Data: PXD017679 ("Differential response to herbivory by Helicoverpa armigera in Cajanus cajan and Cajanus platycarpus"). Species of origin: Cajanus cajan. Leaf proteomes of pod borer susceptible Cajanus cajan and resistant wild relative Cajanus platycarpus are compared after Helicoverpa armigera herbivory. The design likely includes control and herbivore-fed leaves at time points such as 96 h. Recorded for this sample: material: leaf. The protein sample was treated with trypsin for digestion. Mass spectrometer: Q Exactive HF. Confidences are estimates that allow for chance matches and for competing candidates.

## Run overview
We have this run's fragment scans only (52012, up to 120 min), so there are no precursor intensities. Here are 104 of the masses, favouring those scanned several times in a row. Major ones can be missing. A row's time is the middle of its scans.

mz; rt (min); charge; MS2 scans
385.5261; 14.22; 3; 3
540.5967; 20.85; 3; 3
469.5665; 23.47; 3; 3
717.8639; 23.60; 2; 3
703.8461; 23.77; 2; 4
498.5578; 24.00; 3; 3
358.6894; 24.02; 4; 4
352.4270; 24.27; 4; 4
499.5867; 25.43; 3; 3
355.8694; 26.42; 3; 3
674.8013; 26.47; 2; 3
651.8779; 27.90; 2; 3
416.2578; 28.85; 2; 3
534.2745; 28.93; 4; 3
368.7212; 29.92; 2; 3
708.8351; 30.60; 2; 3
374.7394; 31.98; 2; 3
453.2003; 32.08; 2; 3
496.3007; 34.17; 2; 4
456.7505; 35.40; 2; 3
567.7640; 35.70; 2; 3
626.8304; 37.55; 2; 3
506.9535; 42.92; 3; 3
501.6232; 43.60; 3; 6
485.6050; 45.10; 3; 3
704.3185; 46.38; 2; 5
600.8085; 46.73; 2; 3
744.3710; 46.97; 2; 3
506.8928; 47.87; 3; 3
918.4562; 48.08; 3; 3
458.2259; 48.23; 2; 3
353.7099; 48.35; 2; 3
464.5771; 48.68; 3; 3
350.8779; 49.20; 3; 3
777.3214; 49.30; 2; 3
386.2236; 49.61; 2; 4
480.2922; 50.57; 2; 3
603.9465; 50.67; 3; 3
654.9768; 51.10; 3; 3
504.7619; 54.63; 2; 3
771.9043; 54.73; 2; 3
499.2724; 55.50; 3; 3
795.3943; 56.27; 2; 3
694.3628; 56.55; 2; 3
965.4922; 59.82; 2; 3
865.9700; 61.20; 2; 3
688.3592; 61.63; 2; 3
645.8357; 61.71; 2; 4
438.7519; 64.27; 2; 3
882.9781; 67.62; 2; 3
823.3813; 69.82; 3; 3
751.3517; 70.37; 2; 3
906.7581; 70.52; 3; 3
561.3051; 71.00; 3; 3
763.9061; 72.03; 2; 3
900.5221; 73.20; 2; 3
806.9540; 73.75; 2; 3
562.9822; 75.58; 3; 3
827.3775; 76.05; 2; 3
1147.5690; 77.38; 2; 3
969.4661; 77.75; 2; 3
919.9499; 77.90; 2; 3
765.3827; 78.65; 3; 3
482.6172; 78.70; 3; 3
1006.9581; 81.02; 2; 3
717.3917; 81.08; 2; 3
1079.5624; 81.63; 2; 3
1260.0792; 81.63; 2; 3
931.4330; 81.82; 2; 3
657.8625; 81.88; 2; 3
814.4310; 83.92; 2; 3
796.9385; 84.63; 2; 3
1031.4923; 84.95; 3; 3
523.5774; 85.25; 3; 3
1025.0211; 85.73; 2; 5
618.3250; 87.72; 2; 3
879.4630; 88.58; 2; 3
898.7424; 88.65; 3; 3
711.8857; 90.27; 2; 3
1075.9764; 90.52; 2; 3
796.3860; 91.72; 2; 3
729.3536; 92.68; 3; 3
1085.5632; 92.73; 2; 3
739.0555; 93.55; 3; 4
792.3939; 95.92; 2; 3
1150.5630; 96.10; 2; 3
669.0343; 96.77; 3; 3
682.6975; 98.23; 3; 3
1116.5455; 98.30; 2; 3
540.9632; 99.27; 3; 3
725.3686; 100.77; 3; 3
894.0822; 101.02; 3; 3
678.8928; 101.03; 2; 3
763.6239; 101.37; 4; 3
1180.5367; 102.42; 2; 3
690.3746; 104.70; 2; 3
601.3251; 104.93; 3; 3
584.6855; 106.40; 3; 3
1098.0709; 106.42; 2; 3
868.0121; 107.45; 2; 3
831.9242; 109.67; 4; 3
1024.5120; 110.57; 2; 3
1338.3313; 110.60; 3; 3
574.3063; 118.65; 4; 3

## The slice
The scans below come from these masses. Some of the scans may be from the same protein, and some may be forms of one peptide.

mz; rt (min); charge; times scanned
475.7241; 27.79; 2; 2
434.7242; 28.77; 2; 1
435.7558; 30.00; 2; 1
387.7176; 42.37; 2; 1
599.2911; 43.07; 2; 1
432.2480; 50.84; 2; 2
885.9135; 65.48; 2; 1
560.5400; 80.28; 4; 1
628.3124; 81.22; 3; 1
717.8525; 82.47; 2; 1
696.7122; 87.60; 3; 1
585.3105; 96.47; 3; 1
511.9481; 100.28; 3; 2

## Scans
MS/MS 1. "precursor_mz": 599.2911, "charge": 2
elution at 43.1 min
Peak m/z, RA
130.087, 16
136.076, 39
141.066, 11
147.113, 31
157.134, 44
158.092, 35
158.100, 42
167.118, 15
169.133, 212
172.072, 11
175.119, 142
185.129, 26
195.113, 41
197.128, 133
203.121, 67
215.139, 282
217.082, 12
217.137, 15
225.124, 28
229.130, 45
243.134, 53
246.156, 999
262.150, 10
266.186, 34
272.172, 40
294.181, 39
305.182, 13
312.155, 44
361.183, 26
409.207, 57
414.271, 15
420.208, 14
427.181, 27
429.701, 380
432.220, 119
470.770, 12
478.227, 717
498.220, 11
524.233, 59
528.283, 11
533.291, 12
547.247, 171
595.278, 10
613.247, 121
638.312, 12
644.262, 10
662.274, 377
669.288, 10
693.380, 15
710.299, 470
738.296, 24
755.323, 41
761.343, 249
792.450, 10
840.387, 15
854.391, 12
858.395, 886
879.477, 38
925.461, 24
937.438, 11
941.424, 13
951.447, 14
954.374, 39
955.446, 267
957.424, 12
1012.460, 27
Interpreted peaks:
m/z 175.119: y1
m/z 246.156: y2
m/z 361.183: y3
m/z 432.220: y4
m/z 547.247: y5
m/z 662.274: y6
m/z 761.343: y7
m/z 858.395: y8
m/z 429.701: y8^2+
m/z 955.446: y9
m/z 478.227: y9^2+
m/z 243.134: b2
m/z 158.092: y1-NH3
m/z 229.130: y2-NH3
m/z 644.262: y6-H2O
m/z 840.387: y8-H2O
m/z 937.438: y9-H2O
m/z 225.124: b2-H2O
m/z 215.139: a2
m/z 167.118: internal-PP-CO
m/z 169.133: internal-PV-CO
m/z 195.113: internal-PP
m/z 197.128: internal-PV
m/z 294.181: internal-PPV
m/z 312.155: internal-PVD
m/z 409.207: internal-PPVD
m/z 427.181: internal-PVDD
m/z 498.220: internal-PVDDA
m/z 524.233: internal-PPVDD
m/z 613.247: internal-PVDDAD
Putative peptide: ELPPVDDADAR
ID confidence: 0.99
Not ruled out: none close
From: 4-hydroxy-3-methylbut-2-en-1-yl diphosphate synthase (ferredoxin), chloroplastic (KK1_038311, A0A151RCK5)

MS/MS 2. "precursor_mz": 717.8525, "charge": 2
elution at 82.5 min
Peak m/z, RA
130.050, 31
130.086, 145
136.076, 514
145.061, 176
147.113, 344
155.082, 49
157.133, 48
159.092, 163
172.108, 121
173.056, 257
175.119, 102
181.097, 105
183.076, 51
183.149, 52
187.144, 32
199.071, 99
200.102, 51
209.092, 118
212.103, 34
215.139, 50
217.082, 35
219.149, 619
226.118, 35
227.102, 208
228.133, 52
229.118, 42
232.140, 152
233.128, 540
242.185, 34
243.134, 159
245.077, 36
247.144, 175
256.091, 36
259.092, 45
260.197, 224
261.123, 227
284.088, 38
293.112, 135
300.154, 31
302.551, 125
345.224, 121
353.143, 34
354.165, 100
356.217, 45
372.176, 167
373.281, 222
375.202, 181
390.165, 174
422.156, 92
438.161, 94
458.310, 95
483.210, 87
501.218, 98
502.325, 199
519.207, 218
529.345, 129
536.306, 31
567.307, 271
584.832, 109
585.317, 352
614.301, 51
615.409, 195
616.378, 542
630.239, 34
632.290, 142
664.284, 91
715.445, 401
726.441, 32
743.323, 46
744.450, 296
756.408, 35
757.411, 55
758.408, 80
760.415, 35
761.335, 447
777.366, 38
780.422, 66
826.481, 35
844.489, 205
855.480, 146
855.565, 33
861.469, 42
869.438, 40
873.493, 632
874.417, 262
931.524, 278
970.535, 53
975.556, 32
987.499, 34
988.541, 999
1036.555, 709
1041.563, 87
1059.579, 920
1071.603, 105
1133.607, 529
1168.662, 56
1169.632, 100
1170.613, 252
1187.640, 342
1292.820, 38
Interpreted peaks:
m/z 147.113: y1
m/z 260.197: y2
m/z 373.281: y3
m/z 502.325: y4
m/z 615.409: y5
m/z 744.450: y6
m/z 873.493: y7
m/z 1036.555: y8
m/z 1133.607: y9
m/z 567.307: y9^2+
m/z 173.056: b2
m/z 130.086: y1-NH3
m/z 242.185: y2-H2O
m/z 726.441: y6-H2O
m/z 855.480: y7-H2O
m/z 284.088: b3-H2O
m/z 145.061: a2
m/z 354.165: internal-EEL-H2O
m/z 356.217: internal-LEI
m/z 372.176: internal-EEL
m/z 390.165: internal-EPY
m/z 422.156: internal-YEE
m/z 501.218: internal-EELE
m/z 519.207: internal-EPYE
m/z 632.290: internal-PYEEL
m/z 761.335: internal-PYEELE
m/z 136.076: imm. Y
Putative peptide: GDEPYEELEILK
ID confidence: 0.99
Not ruled out: none close
From: 4-hydroxy-3-methylbut-2-en-1-yl diphosphate synthase (ferredoxin), chloroplastic (KK1_038311, A0A151RCK5)

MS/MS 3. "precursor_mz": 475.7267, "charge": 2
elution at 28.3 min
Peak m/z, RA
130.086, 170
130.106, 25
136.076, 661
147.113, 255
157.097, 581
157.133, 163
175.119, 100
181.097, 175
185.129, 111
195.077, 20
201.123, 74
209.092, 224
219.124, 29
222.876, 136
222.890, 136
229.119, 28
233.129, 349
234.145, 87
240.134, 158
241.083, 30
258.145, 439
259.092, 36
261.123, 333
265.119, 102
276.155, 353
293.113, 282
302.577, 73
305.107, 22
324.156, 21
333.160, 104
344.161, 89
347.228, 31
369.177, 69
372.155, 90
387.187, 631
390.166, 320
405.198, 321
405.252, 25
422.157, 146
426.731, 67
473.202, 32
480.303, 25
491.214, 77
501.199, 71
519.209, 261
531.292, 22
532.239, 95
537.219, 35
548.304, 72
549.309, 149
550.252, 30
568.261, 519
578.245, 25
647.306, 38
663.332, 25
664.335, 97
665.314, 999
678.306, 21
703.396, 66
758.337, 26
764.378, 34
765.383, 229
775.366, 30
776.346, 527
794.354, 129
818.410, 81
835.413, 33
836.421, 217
Interpreted peaks:
m/z 147.113: y1
m/z 276.155: y2
m/z 405.198: y3
m/z 568.261: y4
m/z 665.314: y5
m/z 333.160: y5^2+
m/z 794.354: y6
m/z 157.097: b2
m/z 130.086: y1-NH3
m/z 387.187: y3-H2O
m/z 550.252: y4-H2O
m/z 647.306: y5-H2O
m/z 324.156: y5-H2O^2+
m/z 776.346: y6-H2O
m/z 258.145: a3
m/z 201.123: internal-VE-CO
m/z 229.119: internal-VE
m/z 233.129: internal-PY-CO
m/z 241.083: internal-EE-H2O
m/z 259.092: internal-EE
m/z 261.123: internal-PY
m/z 265.119: internal-YE-CO
m/z 293.113: internal-YE
m/z 372.155: internal-EPY-H2O
m/z 390.166: internal-EPY
m/z 422.157: internal-YEE
m/z 519.209: internal-EPYE
m/z 136.076: imm. Y
Putative peptide: GVEPYEEK
ID confidence: 0.99
Not ruled out: none close
From: 4-hydroxy-3-methylbut-2-en-1-yl diphosphate synthase (ferredoxin), chloroplastic (KK1_038311, A0A151RCK5)

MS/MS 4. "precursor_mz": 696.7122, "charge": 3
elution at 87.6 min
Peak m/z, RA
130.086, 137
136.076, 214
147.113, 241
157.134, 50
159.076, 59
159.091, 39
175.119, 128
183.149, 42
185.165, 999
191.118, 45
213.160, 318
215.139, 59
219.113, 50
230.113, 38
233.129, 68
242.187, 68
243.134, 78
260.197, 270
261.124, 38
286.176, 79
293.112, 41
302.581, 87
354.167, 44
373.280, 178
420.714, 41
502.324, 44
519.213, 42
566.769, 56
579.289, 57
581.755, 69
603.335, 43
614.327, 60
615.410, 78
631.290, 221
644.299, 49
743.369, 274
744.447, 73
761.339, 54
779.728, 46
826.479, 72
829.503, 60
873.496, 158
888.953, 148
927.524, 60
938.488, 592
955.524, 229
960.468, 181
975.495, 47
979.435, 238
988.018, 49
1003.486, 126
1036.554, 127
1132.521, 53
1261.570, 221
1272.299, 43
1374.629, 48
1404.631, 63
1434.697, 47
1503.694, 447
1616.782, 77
Compared with scan 2, the neutral mass is about 653.42 Da heavier. Shared peaks include that scan's y1, y2, y3, y4, y5, y6, y7 and y8. Moved by the same mass: that scan's b2 to 826.479 (b8 here).
Interpreted peaks:
m/z 147.113: y1
m/z 260.197: y2
m/z 373.280: y3
m/z 502.324: y4
m/z 615.410: y5
m/z 744.447: y6
m/z 873.496: y7
m/z 1036.554: y8
m/z 1434.697: y12
m/z 888.953: y15^2+
m/z 938.488: y16^2+
m/z 988.018: y17^2+
m/z 213.160: b2
m/z 826.479: b8
m/z 955.524: b9
m/z 130.086: y1-NH3
m/z 242.187: y2-H2O
m/z 185.165: a2
m/z 927.524: a9
m/z 215.139: internal-EL-CO
m/z 233.129: internal-PY-CO
m/z 243.134: internal-EL
m/z 261.124: internal-PY
m/z 286.176: internal-VVS
m/z 293.112: internal-YE
m/z 761.339: internal-PYEELE
m/z 136.076: imm. Y
Putative peptide: LVVSVRGDEPYEELEILK
ID confidence: 0.99
Not ruled out: none close
From: 4-hydroxy-3-methylbut-2-en-1-yl diphosphate synthase (ferredoxin), chloroplastic (KK1_038311, A0A151RCK5)

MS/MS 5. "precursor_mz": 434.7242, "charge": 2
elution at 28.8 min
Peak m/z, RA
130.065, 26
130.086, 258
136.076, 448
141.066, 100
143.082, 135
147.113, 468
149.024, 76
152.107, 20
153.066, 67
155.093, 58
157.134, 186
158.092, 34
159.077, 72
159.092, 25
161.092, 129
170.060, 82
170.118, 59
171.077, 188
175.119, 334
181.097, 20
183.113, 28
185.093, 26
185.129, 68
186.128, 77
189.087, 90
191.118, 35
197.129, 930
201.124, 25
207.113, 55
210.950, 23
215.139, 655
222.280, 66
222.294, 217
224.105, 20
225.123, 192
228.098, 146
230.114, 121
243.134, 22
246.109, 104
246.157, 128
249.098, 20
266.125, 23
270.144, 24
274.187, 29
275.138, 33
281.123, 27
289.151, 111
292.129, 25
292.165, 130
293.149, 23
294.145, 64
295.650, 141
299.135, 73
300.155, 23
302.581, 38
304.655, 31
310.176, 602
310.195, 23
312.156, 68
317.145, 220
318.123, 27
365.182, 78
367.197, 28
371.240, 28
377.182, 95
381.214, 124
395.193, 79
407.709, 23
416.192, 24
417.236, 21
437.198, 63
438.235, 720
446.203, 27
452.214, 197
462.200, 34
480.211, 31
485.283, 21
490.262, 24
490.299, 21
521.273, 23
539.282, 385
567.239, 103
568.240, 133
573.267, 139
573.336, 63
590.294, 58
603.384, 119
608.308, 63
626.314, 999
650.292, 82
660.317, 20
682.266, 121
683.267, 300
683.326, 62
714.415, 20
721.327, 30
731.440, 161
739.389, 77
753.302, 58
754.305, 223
Interpreted peaks:
m/z 147.113: y1
m/z 310.176: y2
m/z 381.214: y3
m/z 438.235: y4
m/z 539.282: y5
m/z 270.144: y5^2+
m/z 626.314: y6
m/z 243.134: b2
m/z 130.086: y1-NH3
m/z 292.165: y2-H2O
m/z 293.149: y2-NH3
m/z 521.273: y5-H2O
m/z 608.308: y6-H2O
m/z 304.655: y6-H2O^2+
m/z 225.123: b2-H2O
m/z 312.156: b3-H2O
m/z 215.139: a2
m/z 141.066: internal-TG-H2O
m/z 159.077: internal-TG
m/z 161.092: internal-ST-CO
m/z 171.077: internal-ST-H2O
m/z 183.113: internal-LS-H2O
m/z 189.087: internal-ST
m/z 201.124: internal-LS
m/z 228.098: internal-STG-H2O
m/z 230.114: internal-TGA
m/z 246.109: internal-STG
m/z 292.129: internal-GAY
m/z 317.145: internal-STGA
m/z 136.076: imm. Y
Putative peptide: ELSTGAYK
ID confidence: 0.99
Not ruled out: none close
From: 4-hydroxy-3-methylbut-2-en-1-yl diphosphate synthase (ferredoxin), chloroplastic (KK1_038311, A0A151RCK5)
Probable second peptide in the scan: LADMTC(+57.02)R, charge 2, m/z 433.70; its peaks: y1 175.119, b2 185.129, b3 300.155, y4 567.239, y5 682.266, y6 753.302

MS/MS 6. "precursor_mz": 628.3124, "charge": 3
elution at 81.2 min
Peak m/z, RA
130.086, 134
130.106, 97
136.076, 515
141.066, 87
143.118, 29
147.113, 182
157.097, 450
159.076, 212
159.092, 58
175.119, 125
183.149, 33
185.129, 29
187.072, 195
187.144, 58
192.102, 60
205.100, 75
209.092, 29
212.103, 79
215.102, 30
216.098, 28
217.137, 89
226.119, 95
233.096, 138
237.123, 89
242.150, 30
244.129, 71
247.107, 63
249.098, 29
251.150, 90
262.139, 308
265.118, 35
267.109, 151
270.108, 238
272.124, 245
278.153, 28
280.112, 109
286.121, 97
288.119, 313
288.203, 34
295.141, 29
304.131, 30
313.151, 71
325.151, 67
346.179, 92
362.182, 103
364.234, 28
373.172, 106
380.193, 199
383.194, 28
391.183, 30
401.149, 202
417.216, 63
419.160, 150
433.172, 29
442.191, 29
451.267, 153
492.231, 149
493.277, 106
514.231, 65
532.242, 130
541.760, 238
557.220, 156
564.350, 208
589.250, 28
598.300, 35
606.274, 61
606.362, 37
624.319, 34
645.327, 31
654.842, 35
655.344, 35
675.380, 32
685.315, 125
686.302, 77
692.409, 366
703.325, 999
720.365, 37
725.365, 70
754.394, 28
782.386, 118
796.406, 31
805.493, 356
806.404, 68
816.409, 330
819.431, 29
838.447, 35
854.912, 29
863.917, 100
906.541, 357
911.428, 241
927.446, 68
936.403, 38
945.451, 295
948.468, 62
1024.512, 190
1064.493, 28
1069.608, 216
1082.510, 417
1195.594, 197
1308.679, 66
Interpreted peaks:
m/z 147.113: y1
m/z 262.139: y2
m/z 391.183: y3
m/z 492.231: y4
m/z 606.274: y5
m/z 703.325: y6
m/z 816.409: y7
m/z 945.451: y8
m/z 1082.510: y9
m/z 541.760: y9^2+
m/z 1195.594: y10
m/z 598.300: y10^2+
m/z 1308.679: y11
m/z 654.842: y11^2+
m/z 720.365: y12^2+
m/z 806.404: y14^2+
m/z 863.917: y15^2+
m/z 157.097: b2
m/z 272.124: b3
m/z 130.086: y1-NH3
m/z 373.172: y3-H2O
m/z 589.250: y5-NH3
m/z 685.315: y6-H2O
m/z 686.302: y6-NH3
m/z 927.446: y8-H2O
m/z 1064.493: y9-H2O
m/z 854.912: y15-H2O^2+
m/z 325.151: b4-H2O
m/z 244.129: a3
m/z 270.108: internal-DAT-H2O
m/z 286.121: internal-ATM-H2O
m/z 288.119: internal-DAT
m/z 295.141: internal-PNT-H2O
m/z 304.131: internal-ATM
m/z 313.151: internal-PNT
m/z 346.179: internal-TML
m/z 362.182: internal-LHE-H2O
m/z 364.234: internal-LLH
m/z 380.193: internal-LHE
m/z 417.216: internal-ATML
m/z 419.160: internal-DATM
m/z 442.191: internal-PNTE
m/z 493.277: internal-LLHE
m/z 557.220: internal-PNTED
m/z 655.344: y11^2+ iso1
Putative peptide: GVDATMLLHELPNTEDK
ID confidence: 0.99
Not ruled out: none close
From: 4-hydroxy-3-methylbut-2-en-1-yl diphosphate synthase (ferredoxin), chloroplastic (KK1_038311, A0A151RCK5)

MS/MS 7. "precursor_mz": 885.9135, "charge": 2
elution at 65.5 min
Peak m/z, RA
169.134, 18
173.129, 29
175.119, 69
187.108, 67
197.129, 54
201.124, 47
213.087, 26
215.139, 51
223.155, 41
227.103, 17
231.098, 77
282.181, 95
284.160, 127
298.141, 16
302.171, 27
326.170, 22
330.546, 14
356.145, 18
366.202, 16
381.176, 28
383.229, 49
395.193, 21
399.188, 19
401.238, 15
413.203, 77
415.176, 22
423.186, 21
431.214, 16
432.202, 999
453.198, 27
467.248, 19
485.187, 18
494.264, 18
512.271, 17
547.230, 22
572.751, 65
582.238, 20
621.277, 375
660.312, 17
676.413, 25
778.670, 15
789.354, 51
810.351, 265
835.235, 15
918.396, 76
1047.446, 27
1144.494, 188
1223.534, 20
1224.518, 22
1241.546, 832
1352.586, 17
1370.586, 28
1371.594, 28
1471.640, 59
Interpreted peaks:
m/z 175.119: y1
m/z 432.202: y3
m/z 547.230: y4
m/z 660.312: y5
m/z 789.354: y6
m/z 918.396: y7
m/z 1047.446: y8
m/z 1144.494: y9
m/z 572.751: y9^2+
m/z 1241.546: y10
m/z 621.277: y10^2+
m/z 1370.586: y11
m/z 1471.640: y12
m/z 187.108: b2
m/z 401.238: b4
m/z 415.176: y3-NH3
m/z 1223.534: y10-H2O
m/z 1224.518: y10-NH3
m/z 1352.586: y11-H2O
m/z 282.181: b3-H2O
m/z 383.229: b4-H2O
m/z 512.271: b5-H2O
m/z 173.129: internal-SL-CO
m/z 197.129: internal-LT-H2O
m/z 201.124: internal-SL
m/z 213.087: internal-DP
m/z 215.139: internal-LT
m/z 227.103: internal-EP
m/z 231.098: internal-TE
m/z 284.160: internal-SLT-H2O
m/z 302.171: internal-SLT
m/z 326.170: internal-IDP
m/z 356.145: internal-PEE
m/z 431.214: internal-SLTE
m/z 453.198: internal-EPPE
m/z 485.187: internal-PEEE
m/z 582.238: internal-PPEEE
m/z 1371.594: y11 iso1
Putative peptide: VSLTEPPEEEIDPC(+57.02)R
ID confidence: 0.99
Not ruled out: none close
From: 4-hydroxy-3-methylbut-2-en-1-yl diphosphate synthase (ferredoxin), chloroplastic (KK1_038311, A0A151RCK5)

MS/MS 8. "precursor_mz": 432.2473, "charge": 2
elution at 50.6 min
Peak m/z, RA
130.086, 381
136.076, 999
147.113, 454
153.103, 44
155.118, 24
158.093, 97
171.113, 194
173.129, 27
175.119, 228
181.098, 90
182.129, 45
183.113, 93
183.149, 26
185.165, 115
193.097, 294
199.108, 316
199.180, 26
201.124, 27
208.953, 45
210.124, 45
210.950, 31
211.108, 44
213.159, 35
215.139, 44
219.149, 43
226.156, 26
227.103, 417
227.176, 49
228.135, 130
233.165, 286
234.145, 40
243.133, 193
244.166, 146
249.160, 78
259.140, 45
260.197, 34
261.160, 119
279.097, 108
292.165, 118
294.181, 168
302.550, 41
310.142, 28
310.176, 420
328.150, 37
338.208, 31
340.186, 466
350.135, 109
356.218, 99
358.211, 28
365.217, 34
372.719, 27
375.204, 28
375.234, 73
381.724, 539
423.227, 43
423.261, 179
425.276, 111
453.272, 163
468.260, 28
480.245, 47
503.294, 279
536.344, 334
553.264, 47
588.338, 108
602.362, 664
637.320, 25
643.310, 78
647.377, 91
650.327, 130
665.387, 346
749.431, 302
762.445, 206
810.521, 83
Interpreted peaks:
m/z 147.113: y1
m/z 310.176: y2
m/z 423.261: y3
m/z 536.344: y4
m/z 665.387: y5
m/z 762.445: y6
m/z 381.724: y6^2+
m/z 199.108: b2
m/z 328.150: b3
m/z 130.086: y1-NH3
m/z 292.165: y2-H2O
m/z 647.377: y5-H2O
m/z 372.719: y6-H2O^2+
m/z 181.098: b2-H2O
m/z 310.142: b3-H2O
m/z 423.227: b4-H2O
m/z 171.113: a2
m/z 199.180: internal-LL-CO
m/z 215.139: internal-EL-CO
m/z 227.103: internal-PE
m/z 227.176: internal-LL
m/z 243.133: internal-EL
m/z 338.208: internal-ELL-H2O
m/z 340.186: internal-PEL
m/z 356.218: internal-ELL
m/z 453.272: internal-PELL
m/z 136.076: imm. Y
Putative peptide: TPELLYK
ID confidence: 0.99
Not ruled out: none close
From: 4-hydroxy-3-methylbut-2-en-1-yl diphosphate synthase (ferredoxin), chloroplastic (KK1_038311, A0A151RCK5)
Probable second peptide in the scan: IFVQVTR, charge 2, m/z 431.76; its peaks: y1 175.119, b2 261.160, y3 375.234, y4 503.294, y5 602.362, y6 749.431

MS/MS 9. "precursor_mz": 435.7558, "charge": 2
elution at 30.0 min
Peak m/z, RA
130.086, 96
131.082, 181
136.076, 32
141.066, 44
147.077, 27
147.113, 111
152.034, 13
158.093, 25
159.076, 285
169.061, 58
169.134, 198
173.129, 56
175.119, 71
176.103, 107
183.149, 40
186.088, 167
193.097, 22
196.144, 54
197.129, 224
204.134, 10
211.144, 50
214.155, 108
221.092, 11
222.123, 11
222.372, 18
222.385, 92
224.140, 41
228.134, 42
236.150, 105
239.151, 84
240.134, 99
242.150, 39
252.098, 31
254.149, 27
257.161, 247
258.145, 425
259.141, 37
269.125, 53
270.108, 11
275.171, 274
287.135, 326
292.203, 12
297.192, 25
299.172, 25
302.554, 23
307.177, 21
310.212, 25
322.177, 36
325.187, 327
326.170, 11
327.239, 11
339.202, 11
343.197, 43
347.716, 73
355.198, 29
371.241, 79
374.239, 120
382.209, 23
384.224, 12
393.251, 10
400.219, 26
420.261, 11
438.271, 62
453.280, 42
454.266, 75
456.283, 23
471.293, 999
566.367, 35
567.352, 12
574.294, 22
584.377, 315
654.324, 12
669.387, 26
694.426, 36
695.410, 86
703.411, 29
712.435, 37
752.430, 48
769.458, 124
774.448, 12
Interpreted peaks:
m/z 147.113: y1
m/z 275.171: y2
m/z 374.239: y3
m/z 471.293: y4
m/z 236.150: y4^2+
m/z 584.377: y5
m/z 712.435: y6
m/z 769.458: y7
m/z 159.076: b2
m/z 287.135: b3
m/z 400.219: b4
m/z 130.086: y1-NH3
m/z 257.161: y2-H2O
m/z 258.145: y2-NH3
m/z 453.280: y4-H2O
m/z 454.266: y4-NH3
m/z 567.352: y5-NH3
m/z 695.410: y6-NH3
m/z 752.430: y7-NH3
m/z 141.066: b2-H2O
m/z 269.125: b3-H2O
m/z 270.108: b3-NH3
m/z 382.209: b4-H2O
m/z 131.082: a2
m/z 259.141: a3
m/z 158.093: internal-GQ-CO
m/z 169.134: internal-PV-CO
m/z 183.149: internal-LP-CO
m/z 186.088: internal-GQ
m/z 197.129: internal-PV
m/z 211.144: internal-LP
m/z 214.155: internal-QL-CO
m/z 228.134: internal-VQ
m/z 242.150: internal-QL
m/z 299.172: internal-GQL
m/z 310.212: internal-LPV
m/z 325.187: internal-PVQ
m/z 339.202: internal-QLP
m/z 438.271: internal-QLPV
Putative peptide: TGQLPVQK
ID confidence: 0.99
Not ruled out: none close
From: 4-hydroxy-3-methylbut-2-en-1-yl diphosphate synthase (ferredoxin), chloroplastic (KK1_038311, A0A151RCK5)

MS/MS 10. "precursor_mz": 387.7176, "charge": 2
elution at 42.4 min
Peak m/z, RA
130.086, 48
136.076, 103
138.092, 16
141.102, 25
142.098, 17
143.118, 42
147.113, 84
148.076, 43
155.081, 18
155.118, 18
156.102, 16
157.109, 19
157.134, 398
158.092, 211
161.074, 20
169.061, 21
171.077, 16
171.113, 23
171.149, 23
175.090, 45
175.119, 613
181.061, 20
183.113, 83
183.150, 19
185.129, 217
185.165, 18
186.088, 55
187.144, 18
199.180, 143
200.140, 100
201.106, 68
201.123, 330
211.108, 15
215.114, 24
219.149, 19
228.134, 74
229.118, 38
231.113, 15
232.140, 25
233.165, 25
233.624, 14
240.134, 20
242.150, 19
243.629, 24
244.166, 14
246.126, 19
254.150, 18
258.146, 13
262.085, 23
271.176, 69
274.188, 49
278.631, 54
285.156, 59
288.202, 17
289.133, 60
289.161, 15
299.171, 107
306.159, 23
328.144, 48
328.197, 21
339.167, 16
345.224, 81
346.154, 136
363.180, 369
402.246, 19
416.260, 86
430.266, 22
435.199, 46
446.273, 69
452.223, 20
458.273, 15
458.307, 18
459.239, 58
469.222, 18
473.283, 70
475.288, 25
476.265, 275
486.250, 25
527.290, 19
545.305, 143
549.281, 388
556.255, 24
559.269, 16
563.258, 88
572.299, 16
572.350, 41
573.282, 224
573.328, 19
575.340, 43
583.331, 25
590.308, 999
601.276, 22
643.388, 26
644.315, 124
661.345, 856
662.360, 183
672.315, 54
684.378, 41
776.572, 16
Interpreted peaks:
m/z 175.119: y1
m/z 306.159: y2
m/z 363.180: y3
m/z 476.265: y4
m/z 590.308: y5
m/z 661.345: y6
m/z 185.129: b2
m/z 299.171: b3
m/z 157.109: y1-H2O
m/z 158.092: y1-NH3
m/z 289.133: y2-NH3
m/z 346.154: y3-NH3
m/z 459.239: y4-NH3
m/z 573.282: y5-NH3
m/z 644.315: y6-NH3
m/z 157.134: a2
m/z 271.176: a3
m/z 143.118: internal-LG-CO
m/z 171.113: internal-LG
m/z 186.088: internal-AN
m/z 200.140: internal-NL-CO
m/z 228.134: internal-NL
m/z 285.156: internal-NLG
Putative peptide: LANLGMR
ID confidence: 0.99
Not ruled out: none close
From: 4-hydroxy-3-methylbut-2-en-1-yl diphosphate synthase (ferredoxin), chloroplastic (KK1_038311, A0A151RCK5)

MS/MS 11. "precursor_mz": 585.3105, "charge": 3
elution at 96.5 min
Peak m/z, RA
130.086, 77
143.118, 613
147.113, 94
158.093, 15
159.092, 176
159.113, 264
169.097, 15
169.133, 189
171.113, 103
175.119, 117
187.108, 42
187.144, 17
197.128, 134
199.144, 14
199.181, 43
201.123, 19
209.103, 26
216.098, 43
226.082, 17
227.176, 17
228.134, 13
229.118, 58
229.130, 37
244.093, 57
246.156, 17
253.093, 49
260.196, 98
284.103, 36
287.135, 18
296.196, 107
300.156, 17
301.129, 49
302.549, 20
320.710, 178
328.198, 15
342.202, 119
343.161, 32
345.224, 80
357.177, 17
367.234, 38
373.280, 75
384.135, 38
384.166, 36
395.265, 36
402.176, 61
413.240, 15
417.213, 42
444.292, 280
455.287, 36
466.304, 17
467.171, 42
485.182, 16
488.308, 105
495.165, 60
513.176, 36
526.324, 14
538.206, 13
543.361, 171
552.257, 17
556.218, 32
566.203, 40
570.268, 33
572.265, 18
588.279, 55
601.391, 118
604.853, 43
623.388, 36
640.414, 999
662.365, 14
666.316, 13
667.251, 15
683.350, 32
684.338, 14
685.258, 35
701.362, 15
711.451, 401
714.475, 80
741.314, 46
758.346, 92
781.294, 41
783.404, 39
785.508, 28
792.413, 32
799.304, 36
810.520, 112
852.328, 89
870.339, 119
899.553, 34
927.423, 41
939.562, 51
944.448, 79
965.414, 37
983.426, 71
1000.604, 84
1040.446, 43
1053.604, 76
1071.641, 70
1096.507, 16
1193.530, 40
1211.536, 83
Interpreted peaks:
m/z 147.113: y1
m/z 260.196: y2
m/z 373.280: y3
m/z 187.144: y3^2+
m/z 488.308: y4
m/z 601.391: y5
m/z 714.475: y6
m/z 785.508: y7
m/z 899.553: y8
m/z 1000.604: y9
m/z 1071.641: y10
m/z 604.853: y11^2+
m/z 662.365: y12^2+
m/z 792.413: y14^2+
m/z 171.113: b2
m/z 300.156: b3
m/z 1040.446: b10
m/z 130.086: y1-NH3
m/z 783.404: y14-H2O^2+
m/z 143.118: a2
m/z 287.135: internal-ATN
m/z 342.202: internal-LID
m/z 384.135: internal-MDH
m/z 413.240: internal-ALID
m/z 455.287: internal-LIDL
m/z 513.176: internal-EMDH
Putative peptide: GIEMDHATNALIDLIK
ID confidence: 0.99
Not ruled out: none close
From: 4-hydroxy-3-methylbut-2-en-1-yl diphosphate synthase (ferredoxin), chloroplastic (KK1_038311, A0A151RCK5)

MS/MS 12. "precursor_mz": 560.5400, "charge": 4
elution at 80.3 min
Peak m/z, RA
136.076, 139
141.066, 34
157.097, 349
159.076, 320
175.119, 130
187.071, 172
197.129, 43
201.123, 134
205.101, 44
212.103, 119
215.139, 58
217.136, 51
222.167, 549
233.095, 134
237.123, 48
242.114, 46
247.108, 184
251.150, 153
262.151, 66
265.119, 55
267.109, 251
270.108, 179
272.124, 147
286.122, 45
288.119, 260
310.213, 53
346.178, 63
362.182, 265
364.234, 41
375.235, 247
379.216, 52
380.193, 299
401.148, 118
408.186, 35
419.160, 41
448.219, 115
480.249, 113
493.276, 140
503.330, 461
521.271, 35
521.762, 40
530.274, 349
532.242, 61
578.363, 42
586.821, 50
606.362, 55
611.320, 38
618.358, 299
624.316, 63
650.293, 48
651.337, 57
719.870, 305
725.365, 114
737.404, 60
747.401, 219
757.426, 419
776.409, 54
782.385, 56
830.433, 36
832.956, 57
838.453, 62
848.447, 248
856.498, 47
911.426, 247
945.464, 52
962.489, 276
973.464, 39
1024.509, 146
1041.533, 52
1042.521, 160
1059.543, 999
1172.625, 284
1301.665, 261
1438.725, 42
Relative to scan 6, the neutral mass is about 356.22 Da heavier. Recurring here: scan 6's b2 and b3. Moved by the same mass: scan 6's y1 to 503.330 (y4 here), y2 to 618.358 (y5 here), y3 to 747.401 (y6 here), y4 to 848.447 (y7 here), y5 to 962.489 (y8 here).
Interpreted peaks:
m/z 175.119: y1
m/z 262.151: y2
m/z 375.235: y3
m/z 503.330: y4
m/z 618.358: y5
m/z 747.401: y6
m/z 848.447: y7
m/z 962.489: y8
m/z 1059.543: y9
m/z 530.274: y9^2+
m/z 1172.625: y10
m/z 586.821: y10^2+
m/z 1301.665: y11
m/z 651.337: y11^2+
m/z 1438.725: y12
m/z 719.870: y12^2+
m/z 480.249: y12^3+
m/z 776.409: y13^2+
m/z 832.956: y14^2+
m/z 157.097: b2
m/z 272.124: b3
m/z 830.433: y7-H2O
m/z 945.464: y8-NH3
m/z 1041.533: y9-H2O
m/z 1042.521: y9-NH3
m/z 521.271: y9-H2O^2+
m/z 521.762: y9-NH3^2+
m/z 1024.509: b19-NH3^2+
m/z 159.076: internal-DA-CO
m/z 187.071: internal-DA
m/z 201.123: internal-IS
m/z 205.101: internal-TM-CO
m/z 212.103: internal-PN
m/z 233.095: internal-TM
m/z 251.150: internal-LH
m/z 267.109: internal-HE
m/z 270.108: internal-DAT-H2O
m/z 288.119: internal-DAT
m/z 346.178: internal-TML
m/z 362.182: internal-LHE-H2O
m/z 364.234: internal-LLH
m/z 380.193: internal-LHE
m/z 419.160: internal-DATM
m/z 493.276: internal-LLHE
Putative peptide: GVDATMLLHELPNTEDKISR
ID confidence: 0.99
Not ruled out: none close
From: 4-hydroxy-3-methylbut-2-en-1-yl diphosphate synthase (ferredoxin), chloroplastic (KK1_038311, A0A151RCK5)

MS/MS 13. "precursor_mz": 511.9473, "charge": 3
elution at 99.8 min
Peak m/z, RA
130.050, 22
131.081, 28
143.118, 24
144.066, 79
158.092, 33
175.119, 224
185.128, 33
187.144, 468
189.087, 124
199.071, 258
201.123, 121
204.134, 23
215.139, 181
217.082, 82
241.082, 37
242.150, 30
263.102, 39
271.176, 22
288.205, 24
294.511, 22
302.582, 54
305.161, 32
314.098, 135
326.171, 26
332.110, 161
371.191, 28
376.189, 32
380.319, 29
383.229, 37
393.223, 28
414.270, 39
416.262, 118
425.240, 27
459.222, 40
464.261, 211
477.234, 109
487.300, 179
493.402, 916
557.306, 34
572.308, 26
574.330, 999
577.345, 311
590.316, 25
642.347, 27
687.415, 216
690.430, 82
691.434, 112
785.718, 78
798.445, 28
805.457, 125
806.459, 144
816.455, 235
Interpreted peaks:
m/z 175.119: y1
m/z 288.205: y2
m/z 416.262: y3
m/z 487.300: y4
m/z 574.330: y5
m/z 687.415: y6
m/z 816.455: y7
m/z 215.139: b2
m/z 477.234: b4
m/z 590.316: b5
m/z 158.092: y1-NH3
m/z 271.176: y2-NH3
m/z 557.306: y5-NH3
m/z 798.445: y7-H2O
m/z 459.222: b4-H2O
m/z 572.308: b5-H2O
m/z 187.144: a2
m/z 201.123: internal-IS
m/z 242.150: internal-LQ
m/z 263.102: internal-FD
m/z 371.191: internal-LQE
m/z 376.189: internal-LFD
Putative peptide: TLFDLQEISAQIR
ID confidence: 0.99
Not ruled out: none close
From: 4-hydroxy-3-methylbut-2-en-1-yl diphosphate synthase (ferredoxin), chloroplastic (KK1_038311, A0A151RCK5)
Probable second peptide in the scan: DTDILAAFR, charge 2, m/z 511.27; its peaks: b2 217.082, b3 332.110, y3 393.223, y4 464.261, y5 577.345, y6 690.430, y7 805.457

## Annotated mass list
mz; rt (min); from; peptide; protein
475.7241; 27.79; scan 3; GVEPYEEK; 4-hydroxy-3-methylbut-2-en-1-yl diphosphate synthase (ferredoxin), chloroplastic (A0A151RCK5)
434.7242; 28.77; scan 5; ELSTGAYK; 4-hydroxy-3-methylbut-2-en-1-yl diphosphate synthase (ferredoxin), chloroplastic (A0A151RCK5)
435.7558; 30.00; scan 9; TGQLPVQK; 4-hydroxy-3-methylbut-2-en-1-yl diphosphate synthase (ferredoxin), chloroplastic (A0A151RCK5)
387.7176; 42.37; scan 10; LANLGMR; 4-hydroxy-3-methylbut-2-en-1-yl diphosphate synthase (ferredoxin), chloroplastic (A0A151RCK5)
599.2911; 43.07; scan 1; ELPPVDDADAR; 4-hydroxy-3-methylbut-2-en-1-yl diphosphate synthase (ferredoxin), chloroplastic (A0A151RCK5)
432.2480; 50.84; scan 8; TPELLYK; 4-hydroxy-3-methylbut-2-en-1-yl diphosphate synthase (ferredoxin), chloroplastic (A0A151RCK5)
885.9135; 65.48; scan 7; VSLTEPPEEEIDPC(+57.02)R; 4-hydroxy-3-methylbut-2-en-1-yl diphosphate synthase (ferredoxin), chloroplastic (A0A151RCK5)
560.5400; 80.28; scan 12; GVDATMLLHELPNTEDKISR; 4-hydroxy-3-methylbut-2-en-1-yl diphosphate synthase (ferredoxin), chloroplastic (A0A151RCK5)
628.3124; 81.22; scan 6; GVDATMLLHELPNTEDK; 4-hydroxy-3-methylbut-2-en-1-yl diphosphate synthase (ferredoxin), chloroplastic (A0A151RCK5)
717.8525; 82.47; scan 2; GDEPYEELEILK; 4-hydroxy-3-methylbut-2-en-1-yl diphosphate synthase (ferredoxin), chloroplastic (A0A151RCK5)
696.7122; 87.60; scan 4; LVVSVRGDEPYEELEILK; 4-hydroxy-3-methylbut-2-en-1-yl diphosphate synthase (ferredoxin), chloroplastic (A0A151RCK5)
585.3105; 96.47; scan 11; GIEMDHATNALIDLIK; 4-hydroxy-3-methylbut-2-en-1-yl diphosphate synthase (ferredoxin), chloroplastic (A0A151RCK5)
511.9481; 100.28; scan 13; TLFDLQEISAQIR; 4-hydroxy-3-methylbut-2-en-1-yl diphosphate synthase (ferredoxin), chloroplastic (A0A151RCK5)

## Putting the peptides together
- Scans 1, 2, 3, 4, 5, 6, 7, 8, 9, 10, 11, 12 and 13: 13 peptides of 4-hydroxy-3-methylbut-2-en-1-yl diphosphate synthase (ferredoxin), chloroplastic (KK1_038311, A0A151RCK5). These scans cover residues 343-357, 359-365, 372-379, 390-397, 425-431, 456-466, 502-509, 517-554, 650-662 and 713-728 of its 740 residues.